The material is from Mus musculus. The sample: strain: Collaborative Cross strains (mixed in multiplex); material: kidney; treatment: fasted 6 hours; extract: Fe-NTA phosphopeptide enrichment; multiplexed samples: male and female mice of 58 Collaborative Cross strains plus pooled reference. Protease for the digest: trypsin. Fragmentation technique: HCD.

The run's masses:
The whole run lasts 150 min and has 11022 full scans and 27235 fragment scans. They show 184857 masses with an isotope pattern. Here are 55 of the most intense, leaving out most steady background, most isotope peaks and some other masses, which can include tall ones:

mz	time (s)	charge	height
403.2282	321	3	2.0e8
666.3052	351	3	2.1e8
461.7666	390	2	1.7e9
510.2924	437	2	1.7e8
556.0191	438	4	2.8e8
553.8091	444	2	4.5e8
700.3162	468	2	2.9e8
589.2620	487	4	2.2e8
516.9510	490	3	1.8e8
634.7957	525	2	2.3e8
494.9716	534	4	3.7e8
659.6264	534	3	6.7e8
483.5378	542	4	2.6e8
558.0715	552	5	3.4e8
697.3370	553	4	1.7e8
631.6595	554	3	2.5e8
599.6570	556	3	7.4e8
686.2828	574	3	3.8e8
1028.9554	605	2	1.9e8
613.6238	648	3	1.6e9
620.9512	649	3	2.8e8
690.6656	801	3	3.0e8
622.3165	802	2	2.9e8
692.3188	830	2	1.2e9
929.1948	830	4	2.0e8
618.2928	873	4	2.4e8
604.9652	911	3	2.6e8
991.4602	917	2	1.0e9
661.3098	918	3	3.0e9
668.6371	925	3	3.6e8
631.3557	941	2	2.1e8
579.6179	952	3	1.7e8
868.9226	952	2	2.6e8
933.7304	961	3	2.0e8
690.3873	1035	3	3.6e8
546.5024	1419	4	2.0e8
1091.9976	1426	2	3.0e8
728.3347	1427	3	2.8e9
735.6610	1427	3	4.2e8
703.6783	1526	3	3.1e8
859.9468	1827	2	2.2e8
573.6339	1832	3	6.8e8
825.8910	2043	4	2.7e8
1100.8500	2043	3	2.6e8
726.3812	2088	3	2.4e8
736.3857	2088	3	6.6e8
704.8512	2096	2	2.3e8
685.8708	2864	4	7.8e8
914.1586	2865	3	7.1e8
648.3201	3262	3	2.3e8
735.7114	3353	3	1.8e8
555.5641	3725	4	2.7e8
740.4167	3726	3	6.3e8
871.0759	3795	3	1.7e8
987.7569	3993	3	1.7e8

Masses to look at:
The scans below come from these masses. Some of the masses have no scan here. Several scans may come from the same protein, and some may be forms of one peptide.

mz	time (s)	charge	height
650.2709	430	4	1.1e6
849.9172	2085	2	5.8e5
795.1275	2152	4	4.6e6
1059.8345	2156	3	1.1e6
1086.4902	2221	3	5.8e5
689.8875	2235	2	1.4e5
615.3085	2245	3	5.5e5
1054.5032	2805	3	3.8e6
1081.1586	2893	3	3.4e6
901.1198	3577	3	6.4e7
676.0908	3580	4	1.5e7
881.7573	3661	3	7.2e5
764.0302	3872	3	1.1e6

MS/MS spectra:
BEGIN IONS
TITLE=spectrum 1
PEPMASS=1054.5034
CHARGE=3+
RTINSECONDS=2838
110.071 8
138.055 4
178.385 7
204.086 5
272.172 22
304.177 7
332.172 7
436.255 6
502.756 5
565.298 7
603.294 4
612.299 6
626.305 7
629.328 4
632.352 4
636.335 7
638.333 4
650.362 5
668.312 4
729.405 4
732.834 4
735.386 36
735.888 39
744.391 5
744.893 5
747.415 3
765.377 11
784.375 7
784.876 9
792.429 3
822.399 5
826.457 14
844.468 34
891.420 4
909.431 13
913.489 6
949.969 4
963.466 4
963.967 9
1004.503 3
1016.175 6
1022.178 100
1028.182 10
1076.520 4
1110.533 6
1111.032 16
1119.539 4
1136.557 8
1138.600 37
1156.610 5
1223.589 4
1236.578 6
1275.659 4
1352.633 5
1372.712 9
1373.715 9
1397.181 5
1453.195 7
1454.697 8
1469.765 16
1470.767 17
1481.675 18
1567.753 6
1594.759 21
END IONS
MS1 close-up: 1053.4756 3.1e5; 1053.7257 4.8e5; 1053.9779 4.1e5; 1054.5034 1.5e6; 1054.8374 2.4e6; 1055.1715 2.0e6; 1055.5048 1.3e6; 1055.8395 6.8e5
Matched peaks: [(110.071, "immonium H"), (272.172, "y2"), (332.172, "internal PPH"), (436.255, "b1"), (565.298, "b2"), (632.352, "y6-H2O"), (636.335, "b3"), (638.333, "y12-H3PO4(2+)"), (650.362, "y6"), (729.405, "y7-H2O"), (735.386, "y14-H3PO4(2+)"), (735.888, "y14-H3PO4(2+) iso1"), (747.415, "y7"), (765.377, "b4"), (784.375, "y14(2+)"), (784.876, "y14(2+) iso1"), (822.399, "b5"), (826.457, "y8-H2O"), (844.468, "y8"), (891.420, "b6-H2O"), (909.431, "b6"), (913.489, "y9-H3PO4"), (963.466, "b15(2+)"), (1004.503, "b7-H2O"), (1110.533, "b18-H3PO4(2+)"), (1111.032, "b18-H3PO4(2+) iso1"), (1119.539, "b8-NH3"), (1136.557, "b8"), (1138.600, "y11-H3PO4"), (1223.589, "b9"), (1236.578, "y11"), (1275.659, "y12-H3PO4"), (1352.633, "b10"), (1372.712, "y13-H3PO4"), (1373.715, "y13-H3PO4 iso1"), (1469.765, "y14-H3PO4"), (1470.767, "y14-H3PO4 iso1"), (1481.675, "b11"), (1567.753, "y14"), (1594.759, "b12")]
First choice: [TMTpro]-MEAEGSLNSEELPPHPQS[Phospho]PPPPPSPR
Confidence in the match: 98%
Runners-up: none
Source protein: F-box only protein 50 (Nccrp1, G3X9C2)

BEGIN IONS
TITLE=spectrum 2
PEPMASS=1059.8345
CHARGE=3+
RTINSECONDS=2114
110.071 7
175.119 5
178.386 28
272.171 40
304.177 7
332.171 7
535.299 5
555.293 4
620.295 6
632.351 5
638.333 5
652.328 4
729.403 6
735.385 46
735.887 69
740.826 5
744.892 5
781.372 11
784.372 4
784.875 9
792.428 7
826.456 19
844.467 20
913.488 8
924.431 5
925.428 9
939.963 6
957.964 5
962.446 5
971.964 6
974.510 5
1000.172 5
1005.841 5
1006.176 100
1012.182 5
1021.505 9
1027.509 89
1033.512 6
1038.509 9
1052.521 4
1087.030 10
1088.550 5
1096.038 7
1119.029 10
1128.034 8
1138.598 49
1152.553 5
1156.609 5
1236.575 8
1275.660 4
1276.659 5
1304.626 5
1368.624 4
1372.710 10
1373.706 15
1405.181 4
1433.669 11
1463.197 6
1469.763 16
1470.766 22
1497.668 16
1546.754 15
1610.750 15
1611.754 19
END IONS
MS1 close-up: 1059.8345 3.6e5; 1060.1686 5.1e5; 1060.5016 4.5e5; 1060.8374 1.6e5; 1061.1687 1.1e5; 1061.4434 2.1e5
Compared with scan 1, the neutral mass is about 15.99 Da heavier. Shared peaks include scan 1's y2, y11 and y14(2+). Moved by the same mass: scan 1's b3 to 652.328, b4 to 781.372, b6 to 925.428, b8 to 1152.553, b10 to 1368.624.
Matched peaks: [(110.071, "immonium H"), (175.119, "y1"), (272.171, "y2"), (332.171, "internal PPH"), (535.299, "y5-H3PO4"), (632.351, "y6-H3PO4"), (638.333, "y12-H3PO4(2+)"), (652.328, "b3"), (729.403, "y7-H3PO4"), (735.385, "y14-H3PO4(2+)"), (735.887, "y14-H3PO4(2+) iso1"), (781.372, "b4"), (784.372, "y14(2+)"), (826.456, "y8-H3PO4"), (913.488, "y9-H3PO4"), (924.431, "y8"), (925.428, "b6"), (974.510, "b7-CH4SO"), (1021.505, "y19-H3PO4(2+)"), (1038.509, "b7"), (1088.550, "b8-CH4SO"), (1119.029, "b18-NH3(2+)"), (1138.598, "y11-H3PO4"), (1152.553, "b8"), (1236.575, "y11"), (1275.660, "y12-H3PO4"), (1276.659, "y12-H3PO4 iso1"), (1304.626, "b10-CH4SO"), (1368.624, "b10"), (1372.710, "y13-H3PO4"), (1373.706, "y13-H3PO4 iso1"), (1433.669, "b11-CH4SO"), (1469.763, "y14-H3PO4"), (1470.766, "y14-H3PO4 iso1"), (1497.668, "b11"), (1546.754, "b12-CH4SO"), (1610.750, "b12"), (1611.754, "b12 iso1")]
First choice: [TMTpro]-M[Oxidation]EAEGSLNSEELPPHPQSPPPPPS[Phospho]PR
Confidence in the match: 98%
Runners-up: none
Source protein: F-box only protein 50 (Nccrp1, G3X9C2)

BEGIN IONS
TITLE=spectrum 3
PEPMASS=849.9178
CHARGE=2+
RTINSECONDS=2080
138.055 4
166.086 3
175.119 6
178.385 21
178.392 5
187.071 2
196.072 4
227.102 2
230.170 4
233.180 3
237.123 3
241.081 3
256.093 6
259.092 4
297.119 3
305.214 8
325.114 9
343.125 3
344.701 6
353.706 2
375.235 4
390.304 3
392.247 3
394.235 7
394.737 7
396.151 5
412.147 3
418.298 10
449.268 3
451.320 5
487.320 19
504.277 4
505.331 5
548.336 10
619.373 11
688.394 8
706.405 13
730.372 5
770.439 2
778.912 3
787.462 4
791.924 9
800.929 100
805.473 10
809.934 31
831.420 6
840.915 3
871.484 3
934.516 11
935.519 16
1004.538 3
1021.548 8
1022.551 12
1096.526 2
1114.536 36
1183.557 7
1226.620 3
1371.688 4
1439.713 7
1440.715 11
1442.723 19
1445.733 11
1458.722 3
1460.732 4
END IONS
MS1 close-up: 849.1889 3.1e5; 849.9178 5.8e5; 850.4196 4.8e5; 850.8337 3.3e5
Matched peaks: [(175.119, "y1"), (305.214, "whole tag"), (375.235, "y3"), (390.304, "a1"), (418.298, "b1"), (487.320, "b2-H3PO4"), (504.277, "y4"), (730.372, "y6"), (770.439, "b5-H3PO4"), (800.929, "parent-H3PO4(2+)"), (831.420, "y7"), (840.915, "parent-H2O(2+)"), (871.484, "b6-H3PO4"), (1096.526, "y10-H2O"), (1114.536, "y10"), (1183.557, "y11-H3PO4"), (1226.620, "b9-H3PO4")]
First choice: [TMTpro]-LS[Phospho]PGETPEESLR
Confidence in the match: 99%
Runners-up: none
Source protein: Phostensin (Ppp1r18, Q8BQ30)

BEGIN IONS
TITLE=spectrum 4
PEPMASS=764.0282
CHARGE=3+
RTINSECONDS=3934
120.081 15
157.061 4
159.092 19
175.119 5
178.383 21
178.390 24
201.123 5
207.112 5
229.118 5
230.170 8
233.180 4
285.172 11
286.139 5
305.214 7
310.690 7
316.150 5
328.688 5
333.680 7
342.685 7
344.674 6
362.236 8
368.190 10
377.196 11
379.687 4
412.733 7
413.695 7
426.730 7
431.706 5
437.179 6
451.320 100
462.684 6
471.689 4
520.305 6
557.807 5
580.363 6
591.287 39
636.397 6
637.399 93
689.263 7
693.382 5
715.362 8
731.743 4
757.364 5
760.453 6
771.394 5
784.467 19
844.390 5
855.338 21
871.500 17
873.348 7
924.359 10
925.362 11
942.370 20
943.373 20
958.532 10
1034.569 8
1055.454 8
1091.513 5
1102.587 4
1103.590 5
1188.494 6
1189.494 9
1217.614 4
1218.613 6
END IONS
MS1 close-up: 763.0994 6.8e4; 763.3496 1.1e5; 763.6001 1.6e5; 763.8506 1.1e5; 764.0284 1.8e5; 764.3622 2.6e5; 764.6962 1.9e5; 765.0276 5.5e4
Matched peaks: [(120.081, "immonium F"), (159.092, "immonium W"), (201.123, "internal SL"), (229.118, "internal LD"), (286.139, "internal LDG"), (305.214, "whole tag"), (310.690, "y2-NH3(2+)"), (316.150, "internal SLD"), (362.236, "b1"), (451.320, "y1"), (591.287, "b3-H3PO4"), (637.399, "y2"), (689.263, "b3"), (784.467, "y3"), (855.338, "b5-H2O"), (871.500, "y4"), (873.348, "b5"), (942.370, "b6-H2O"), (943.373, "b6-H2O iso1"), (958.532, "y5"), (1055.454, "b7-H2O"), (1102.587, "y7"), (1103.590, "y7 iso1"), (1188.494, "b8"), (1189.494, "b8 iso1"), (1217.614, "y8"), (1218.613, "y8 iso1")]
First choice: [TMTpro]-GC[Carbamidomethyl]S[Phospho]PSSLDGSSSFWK[TMTpro]
Confidence in the match: 99%
Runners-up: none
Source protein: Protein TASOR 2 (Tasor2, Q5DTT3)

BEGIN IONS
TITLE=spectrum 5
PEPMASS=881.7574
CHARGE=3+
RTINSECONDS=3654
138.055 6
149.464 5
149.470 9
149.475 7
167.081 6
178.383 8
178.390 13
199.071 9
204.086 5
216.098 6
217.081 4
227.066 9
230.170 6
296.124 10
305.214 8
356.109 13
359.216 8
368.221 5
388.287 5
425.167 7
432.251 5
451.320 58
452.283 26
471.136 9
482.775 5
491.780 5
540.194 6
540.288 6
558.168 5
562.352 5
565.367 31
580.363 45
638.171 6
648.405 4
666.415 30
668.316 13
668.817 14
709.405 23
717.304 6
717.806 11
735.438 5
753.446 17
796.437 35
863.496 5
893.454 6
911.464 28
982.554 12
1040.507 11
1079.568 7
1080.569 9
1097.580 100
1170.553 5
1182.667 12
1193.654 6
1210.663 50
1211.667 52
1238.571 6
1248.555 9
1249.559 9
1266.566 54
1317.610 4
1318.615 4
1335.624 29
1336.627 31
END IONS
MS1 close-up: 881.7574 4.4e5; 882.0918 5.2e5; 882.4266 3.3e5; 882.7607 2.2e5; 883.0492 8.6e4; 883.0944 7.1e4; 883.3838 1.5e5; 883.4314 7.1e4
Matched peaks: [(199.071, "internal TD-H2O"), (216.098, "internal SQ"), (217.081, "internal TD"), (305.214, "whole tag"), (451.320, "y1"), (452.283, "b1"), (562.352, "y2-H2O"), (565.367, "b2"), (580.363, "y2"), (638.171, "internal PS[Phospho]EED"), (648.405, "b3-H2O"), (666.415, "b3"), (668.316, "y9-H3PO4(2+)"), (668.817, "y9-H3PO4(2+) iso1"), (709.405, "y3"), (717.304, "y9(2+)"), (735.438, "b4-H2O"), (753.446, "b4"), (796.437, "y4"), (863.496, "b5-H2O"), (893.454, "y5-H2O"), (911.464, "y5"), (982.554, "b6"), (1040.507, "y6"), (1079.568, "b7-H2O"), (1080.569, "b7-H2O iso1"), (1097.580, "b7"), (1182.667, "a8"), (1210.663, "b8"), (1211.667, "b8 iso1"), (1238.571, "y8-H3PO4"), (1335.624, "y9-H3PO4"), (1336.627, "y9-H3PO4 iso1")]
First choice: [TMTpro]-FLTSQTDLPS[Phospho]EEDSEEK[TMTpro]
Confidence in the match: 99%
Runners-up: none
Source protein: Sorting nexin 7 (Snx7, F8WI30)

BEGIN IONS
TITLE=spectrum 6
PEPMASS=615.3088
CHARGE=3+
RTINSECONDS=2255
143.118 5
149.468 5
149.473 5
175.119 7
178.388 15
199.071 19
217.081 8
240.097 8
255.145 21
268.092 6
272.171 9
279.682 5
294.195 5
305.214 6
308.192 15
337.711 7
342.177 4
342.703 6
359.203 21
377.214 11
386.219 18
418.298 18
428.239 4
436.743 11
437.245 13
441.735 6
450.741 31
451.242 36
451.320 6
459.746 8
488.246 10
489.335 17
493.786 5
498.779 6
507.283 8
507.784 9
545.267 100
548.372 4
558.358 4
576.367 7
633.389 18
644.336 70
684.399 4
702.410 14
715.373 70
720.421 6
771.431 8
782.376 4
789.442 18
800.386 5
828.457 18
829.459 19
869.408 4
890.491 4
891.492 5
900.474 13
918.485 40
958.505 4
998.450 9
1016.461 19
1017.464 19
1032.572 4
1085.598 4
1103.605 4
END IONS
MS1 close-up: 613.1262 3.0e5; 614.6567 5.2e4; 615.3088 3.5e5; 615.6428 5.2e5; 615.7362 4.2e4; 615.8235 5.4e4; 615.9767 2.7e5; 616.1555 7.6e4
Matched peaks: [(175.119, "y1"), (199.071, "internal SE-H2O"), (217.081, "internal SE"), (255.145, "y2-NH3"), (272.171, "y2"), (305.214, "whole tag"), (342.177, "y3-NH3"), (359.203, "y3"), (418.298, "b1"), (488.246, "y4"), (489.335, "b2"), (545.267, "y5"), (558.358, "b3-H3PO4"), (644.336, "y6"), (702.410, "b5-H3PO4"), (715.373, "y7"), (782.376, "b5-H2O"), (789.442, "b6-H3PO4"), (800.386, "b5"), (828.457, "y8"), (869.408, "b6-H2O"), (918.485, "b7-H3PO4"), (998.450, "b7-H2O"), (1016.461, "b7"), (1017.464, "b7 iso1")]
First choice: [TMTpro]-LAS[Phospho]GSSELAVGESPR
Confidence in the match: 50%
Runners-up: [TMTpro]-LASGS[Phospho]SELAVGESPR (confidence 35%); [TMTpro]-LASGSS[Phospho]ELAVGESPR (confidence 15%)
The fragments leave the site open.
Source protein: Sorting nexin 7 (Snx7, F8WI30)

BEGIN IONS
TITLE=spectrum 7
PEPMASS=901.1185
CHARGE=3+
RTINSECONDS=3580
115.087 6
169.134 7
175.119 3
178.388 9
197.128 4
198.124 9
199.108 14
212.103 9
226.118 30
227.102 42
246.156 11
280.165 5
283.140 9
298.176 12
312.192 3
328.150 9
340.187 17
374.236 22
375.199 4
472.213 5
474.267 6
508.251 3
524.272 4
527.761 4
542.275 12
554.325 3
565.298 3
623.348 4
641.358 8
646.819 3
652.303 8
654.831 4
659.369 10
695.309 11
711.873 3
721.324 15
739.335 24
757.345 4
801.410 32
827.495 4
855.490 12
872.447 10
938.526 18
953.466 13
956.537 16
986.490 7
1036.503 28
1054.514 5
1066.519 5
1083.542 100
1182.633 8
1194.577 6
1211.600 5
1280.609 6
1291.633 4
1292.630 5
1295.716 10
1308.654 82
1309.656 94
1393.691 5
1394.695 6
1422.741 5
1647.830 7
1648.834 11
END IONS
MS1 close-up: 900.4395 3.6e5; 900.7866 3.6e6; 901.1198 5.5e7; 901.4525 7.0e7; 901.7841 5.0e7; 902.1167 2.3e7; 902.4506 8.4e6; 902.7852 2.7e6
Matched peaks: [(169.134, "internal PV-CO"), (175.119, "y1"), (197.128, "internal PV"), (198.124, "internal PQ-CO"), (199.108, "internal PT"), (212.103, "internal PN"), (226.118, "internal PQ"), (227.102, "internal PE"), (246.156, "y2"), (280.165, "internal PVT-H2O"), (283.140, "internal PNA"), (298.176, "internal PVT"), (328.150, "internal TPE"), (340.187, "internal PEL"), (375.199, "y3"), (472.213, "b1"), (474.267, "y4"), (508.251, "internal PQPNA"), (524.272, "internal PVTPE"), (542.275, "y10(2+)"), (565.298, "internal PELPQ"), (652.303, "b3-H2O"), (654.831, "y12(2+)"), (659.369, "b4-H3PO4"), (739.335, "b4-H2O"), (757.345, "b4"), (801.410, "y7"), (855.490, "b6-H3PO4"), (872.447, "y8"), (953.466, "b6"), (956.537, "b7-H3PO4"), (986.490, "y9"), (1036.503, "b7-H2O"), (1054.514, "b7"), (1066.519, "y10-NH3"), (1083.542, "y10"), (1182.633, "b9-H3PO4"), (1194.577, "y11-NH3"), (1211.600, "y11"), (1280.609, "b9"), (1291.633, "y12-NH3"), (1292.630, "y12-NH3 iso1"), (1295.716, "b10-H3PO4"), (1308.654, "y12"), (1309.656, "y12 iso1"), (1393.691, "b10"), (1394.695, "b10 iso1"), (1647.830, "y15"), (1648.834, "y15 iso1")]
First choice: [TMTpro]-S[Phospho]PTSPVTPELPQPNAPTEVEAR
Confidence in the match: 99%
Runners-up: none
Source protein: F-box only protein 50 (Nccrp1, G3X9C2)

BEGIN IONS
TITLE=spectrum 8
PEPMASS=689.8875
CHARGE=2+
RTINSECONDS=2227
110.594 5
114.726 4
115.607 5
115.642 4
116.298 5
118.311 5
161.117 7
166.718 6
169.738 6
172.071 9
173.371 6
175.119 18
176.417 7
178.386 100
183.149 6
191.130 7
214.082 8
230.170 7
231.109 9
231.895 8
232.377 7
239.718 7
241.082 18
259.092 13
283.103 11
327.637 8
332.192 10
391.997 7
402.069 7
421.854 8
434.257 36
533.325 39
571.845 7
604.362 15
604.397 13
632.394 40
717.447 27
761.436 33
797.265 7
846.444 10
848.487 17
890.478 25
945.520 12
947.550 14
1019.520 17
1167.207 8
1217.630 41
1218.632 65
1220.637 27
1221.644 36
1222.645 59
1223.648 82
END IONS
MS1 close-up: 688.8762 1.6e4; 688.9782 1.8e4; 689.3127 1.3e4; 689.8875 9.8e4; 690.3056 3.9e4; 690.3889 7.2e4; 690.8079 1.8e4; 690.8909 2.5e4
Matched peaks: [(175.119, "y1"), (434.257, "b1"), (533.325, "b2"), (604.362, "b3"), (717.447, "b4"), (846.444, "y7"), (848.487, "b5"), (945.520, "y8"), (947.550, "b6")]
First choice: [TMTpro]-EVALMVQER
Confidence in the match: 95%
Runners-up: none
Source protein: Alpha-aminoadipic semialdehyde dehydrogenase (Aldh7a1, Q9DBF1)

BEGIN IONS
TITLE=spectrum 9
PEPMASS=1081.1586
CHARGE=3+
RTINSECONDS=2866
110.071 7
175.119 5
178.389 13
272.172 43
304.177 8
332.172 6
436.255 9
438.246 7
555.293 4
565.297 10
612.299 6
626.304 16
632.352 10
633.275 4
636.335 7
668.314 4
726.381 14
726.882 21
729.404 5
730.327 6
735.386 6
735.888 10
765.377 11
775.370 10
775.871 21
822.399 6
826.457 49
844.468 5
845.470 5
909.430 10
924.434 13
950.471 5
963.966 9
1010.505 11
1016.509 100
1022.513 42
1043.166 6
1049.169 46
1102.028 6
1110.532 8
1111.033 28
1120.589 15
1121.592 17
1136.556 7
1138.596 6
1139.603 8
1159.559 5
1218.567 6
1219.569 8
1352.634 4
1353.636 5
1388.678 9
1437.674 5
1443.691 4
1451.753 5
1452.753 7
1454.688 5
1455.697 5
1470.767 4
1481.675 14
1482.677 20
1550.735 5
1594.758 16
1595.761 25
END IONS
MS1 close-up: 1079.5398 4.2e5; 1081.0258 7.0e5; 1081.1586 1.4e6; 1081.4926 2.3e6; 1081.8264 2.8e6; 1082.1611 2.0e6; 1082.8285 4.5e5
Compared with scan 1, this peptide measures about 79.97 Da heavier. Shared peaks include that scan's b4, b5, b6, b8, b10, b11, b12 and y2. Shifted by that mass: scan 1's y6 to 730.327, y8 to 924.434.
Matched peaks: [(110.071, "immonium H"), (175.119, "y1"), (272.172, "y2"), (332.172, "internal PPH"), (436.255, "b1"), (438.246, "y4-H3PO4"), (565.297, "b2"), (632.352, "y6-H3PO4"), (633.275, "y5"), (636.335, "b3"), (729.404, "y7-H3PO4"), (730.327, "y6"), (765.377, "b4"), (775.370, "y14-H3PO4(2+)"), (822.399, "b5"), (826.457, "y8-H3PO4"), (909.430, "b6"), (924.434, "y8"), (1022.513, "b7"), (1110.532, "b18-H3PO4(2+)"), (1136.556, "b8"), (1218.567, "y11-H3PO4"), (1219.569, "y11-H3PO4 iso1"), (1352.634, "b10"), (1353.636, "b22(2+)"), (1481.675, "b11"), (1482.677, "b11 iso1"), (1594.758, "b12"), (1595.761, "b12 iso1")]
First choice: [TMTpro]-MEAEGSLNSEELPPHPQS[Phospho]PPPPPS[Phospho]PR
Confidence in the match: 99%
Runners-up: none
Source protein: F-box only protein 50 (Nccrp1, G3X9C2)

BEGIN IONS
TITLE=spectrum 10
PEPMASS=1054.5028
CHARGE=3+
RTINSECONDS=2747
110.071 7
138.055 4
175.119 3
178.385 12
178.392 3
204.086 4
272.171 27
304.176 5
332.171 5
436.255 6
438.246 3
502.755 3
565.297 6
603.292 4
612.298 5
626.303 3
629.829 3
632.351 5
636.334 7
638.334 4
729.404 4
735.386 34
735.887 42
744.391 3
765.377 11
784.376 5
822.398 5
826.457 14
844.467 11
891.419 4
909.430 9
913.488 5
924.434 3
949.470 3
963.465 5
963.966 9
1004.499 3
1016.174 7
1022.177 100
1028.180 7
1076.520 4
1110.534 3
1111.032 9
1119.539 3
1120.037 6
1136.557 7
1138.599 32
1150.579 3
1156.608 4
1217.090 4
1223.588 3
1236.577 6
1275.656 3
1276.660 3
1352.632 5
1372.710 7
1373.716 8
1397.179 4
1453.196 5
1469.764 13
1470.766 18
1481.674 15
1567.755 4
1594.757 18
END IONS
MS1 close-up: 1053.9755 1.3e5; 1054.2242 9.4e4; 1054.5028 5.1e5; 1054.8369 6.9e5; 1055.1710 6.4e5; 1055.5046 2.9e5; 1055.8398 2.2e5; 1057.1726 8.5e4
Same precursor as scan 1, but 2 min earlier. A modification may sit on another residue here, which would move the fragments between the two sites. Recurring here: that scan's b10, b11, b12, b15(2+), y2, y11, y14 and y14(2+).
Matched peaks: [(110.071, "immonium H"), (175.119, "y1"), (272.171, "y2"), (332.171, "internal PPH"), (436.255, "b1"), (438.246, "y4-H3PO4"), (565.297, "b2"), (632.351, "y6-H3PO4"), (636.334, "b3"), (638.334, "y12-H3PO4(2+)"), (729.404, "y7-H3PO4"), (735.386, "y14-H3PO4(2+)"), (735.887, "y14-H3PO4(2+) iso1"), (765.377, "b4"), (784.376, "y14(2+)"), (822.398, "b5"), (826.457, "y8-H3PO4"), (891.419, "b6-H2O"), (909.430, "b6"), (913.488, "y9-H3PO4"), (924.434, "y8"), (963.465, "b15(2+)"), (963.966, "b15(2+) iso1"), (1004.499, "b7-H2O"), (1110.534, "b18-H2O(2+)"), (1111.032, "b18-NH3(2+)"), (1119.539, "b18(2+)"), (1120.037, "b18(2+) iso1"), (1136.557, "b8"), (1138.599, "y11-H3PO4"), (1223.588, "b9"), (1236.577, "y11"), (1275.656, "y12-H3PO4"), (1276.660, "y12-H3PO4 iso1"), (1352.632, "b10"), (1372.710, "y13-H3PO4"), (1373.716, "y13-H3PO4 iso1"), (1469.764, "y14-H3PO4"), (1470.766, "y14-H3PO4 iso1"), (1481.674, "b11"), (1567.755, "y14"), (1594.757, "b12")]
First choice: [TMTpro]-MEAEGSLNSEELPPHPQSPPPPPS[Phospho]PR
Confidence in the match: 99%
Runners-up: none
Source protein: F-box only protein 50 (Nccrp1, G3X9C2)

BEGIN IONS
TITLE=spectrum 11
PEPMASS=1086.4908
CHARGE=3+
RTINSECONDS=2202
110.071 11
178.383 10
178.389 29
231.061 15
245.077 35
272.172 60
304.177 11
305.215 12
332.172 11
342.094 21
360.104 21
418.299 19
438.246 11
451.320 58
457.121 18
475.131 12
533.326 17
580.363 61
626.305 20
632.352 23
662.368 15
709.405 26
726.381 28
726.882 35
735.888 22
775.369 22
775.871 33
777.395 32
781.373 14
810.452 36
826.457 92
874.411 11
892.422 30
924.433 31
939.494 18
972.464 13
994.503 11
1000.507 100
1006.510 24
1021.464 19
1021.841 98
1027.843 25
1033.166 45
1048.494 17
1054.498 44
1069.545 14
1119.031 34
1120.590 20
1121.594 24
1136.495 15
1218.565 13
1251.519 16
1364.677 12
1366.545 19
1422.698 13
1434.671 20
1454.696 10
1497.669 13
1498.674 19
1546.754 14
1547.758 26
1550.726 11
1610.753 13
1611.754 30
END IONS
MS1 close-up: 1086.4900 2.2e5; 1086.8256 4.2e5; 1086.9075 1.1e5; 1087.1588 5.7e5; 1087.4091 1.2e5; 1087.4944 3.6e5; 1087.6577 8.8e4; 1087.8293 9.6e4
Against scan 2, the neutral mass is about 79.97 Da heavier. Shared peaks include that scan's b4, b11, b12, y2 and y8.
Matched peaks: [(110.071, "immonium H"), (272.172, "y2"), (305.215, "whole tag"), (438.246, "y4-H3PO4"), (632.352, "y6-H3PO4"), (775.369, "y14-H3PO4(2+)"), (775.871, "y14-H3PO4(2+) iso1"), (781.373, "b4"), (826.457, "y8-H3PO4"), (924.433, "y8"), (1218.565, "y11-H3PO4"), (1497.669, "b11"), (1498.674, "b11 iso1"), (1546.754, "b12-CH4SO"), (1547.758, "b12-CH4SO iso1"), (1610.753, "b12")]
First choice: [TMTpro]-M[Oxidation]EAEGSLNSEELPPHPQS[Phospho]PPPPPS[Phospho]PR
Confidence in the match: 90%
Runners-up: none
Source protein: F-box only protein 50 (Nccrp1, G3X9C2)

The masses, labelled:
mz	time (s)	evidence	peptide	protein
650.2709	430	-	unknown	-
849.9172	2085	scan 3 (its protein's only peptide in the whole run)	[TMTpro]-LS[Phospho]PGETPEESLR	Ppp1r18 (rests on one peptide)
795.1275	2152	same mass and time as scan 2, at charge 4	[TMTpro]-M[Oxidation]EAEGSLNSEELPPHPQSPPPPPS[Phospho]PR	Nccrp1
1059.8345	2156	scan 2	[TMTpro]-M[Oxidation]EAEGSLNSEELPPHPQSPPPPPS[Phospho]PR	Nccrp1
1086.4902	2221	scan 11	[TMTpro]-M[Oxidation]EAEGSLNSEELPPHPQS[Phospho]PPPPPS[Phospho]PR	Nccrp1
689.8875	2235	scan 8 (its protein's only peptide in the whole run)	[TMTpro]-EVALMVQER	Aldh7a1 (rests on one peptide)
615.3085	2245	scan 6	[TMTpro]-LAS[Phospho]GSSELAVGESPR (site uncertain)	Snx7
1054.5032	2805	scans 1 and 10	[TMTpro]-MEAEGSLNSEELPPHPQSPPPPPS[Phospho]PR	Nccrp1
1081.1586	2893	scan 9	[TMTpro]-MEAEGSLNSEELPPHPQS[Phospho]PPPPPS[Phospho]PR	Nccrp1
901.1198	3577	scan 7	[TMTpro]-S[Phospho]PTSPVTPELPQPNAPTEVEAR	Nccrp1
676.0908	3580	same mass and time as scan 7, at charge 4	[TMTpro]-S[Phospho]PTSPVTPELPQPNAPTEVEAR	Nccrp1
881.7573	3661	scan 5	[TMTpro]-FLTSQTDLPS[Phospho]EEDSEEK[TMTpro]	Snx7
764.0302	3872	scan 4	[TMTpro]-GC[Carbamidomethyl]S[Phospho]PSSLDGSSSFWK[TMTpro]	Tasor2

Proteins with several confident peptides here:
- Scans 1, 2, 7, 9, 10 and 11: 2 peptides of F-box only protein 50 (Nccrp1, G3X9C2). These scans cover residues 14-61 of its 266 residues.
- Scans 5 and 6: 2 peptides of Sorting nexin 7 (Snx7, F8WI30). These scans cover residues 6-20 and 428-444 of its 445 residues.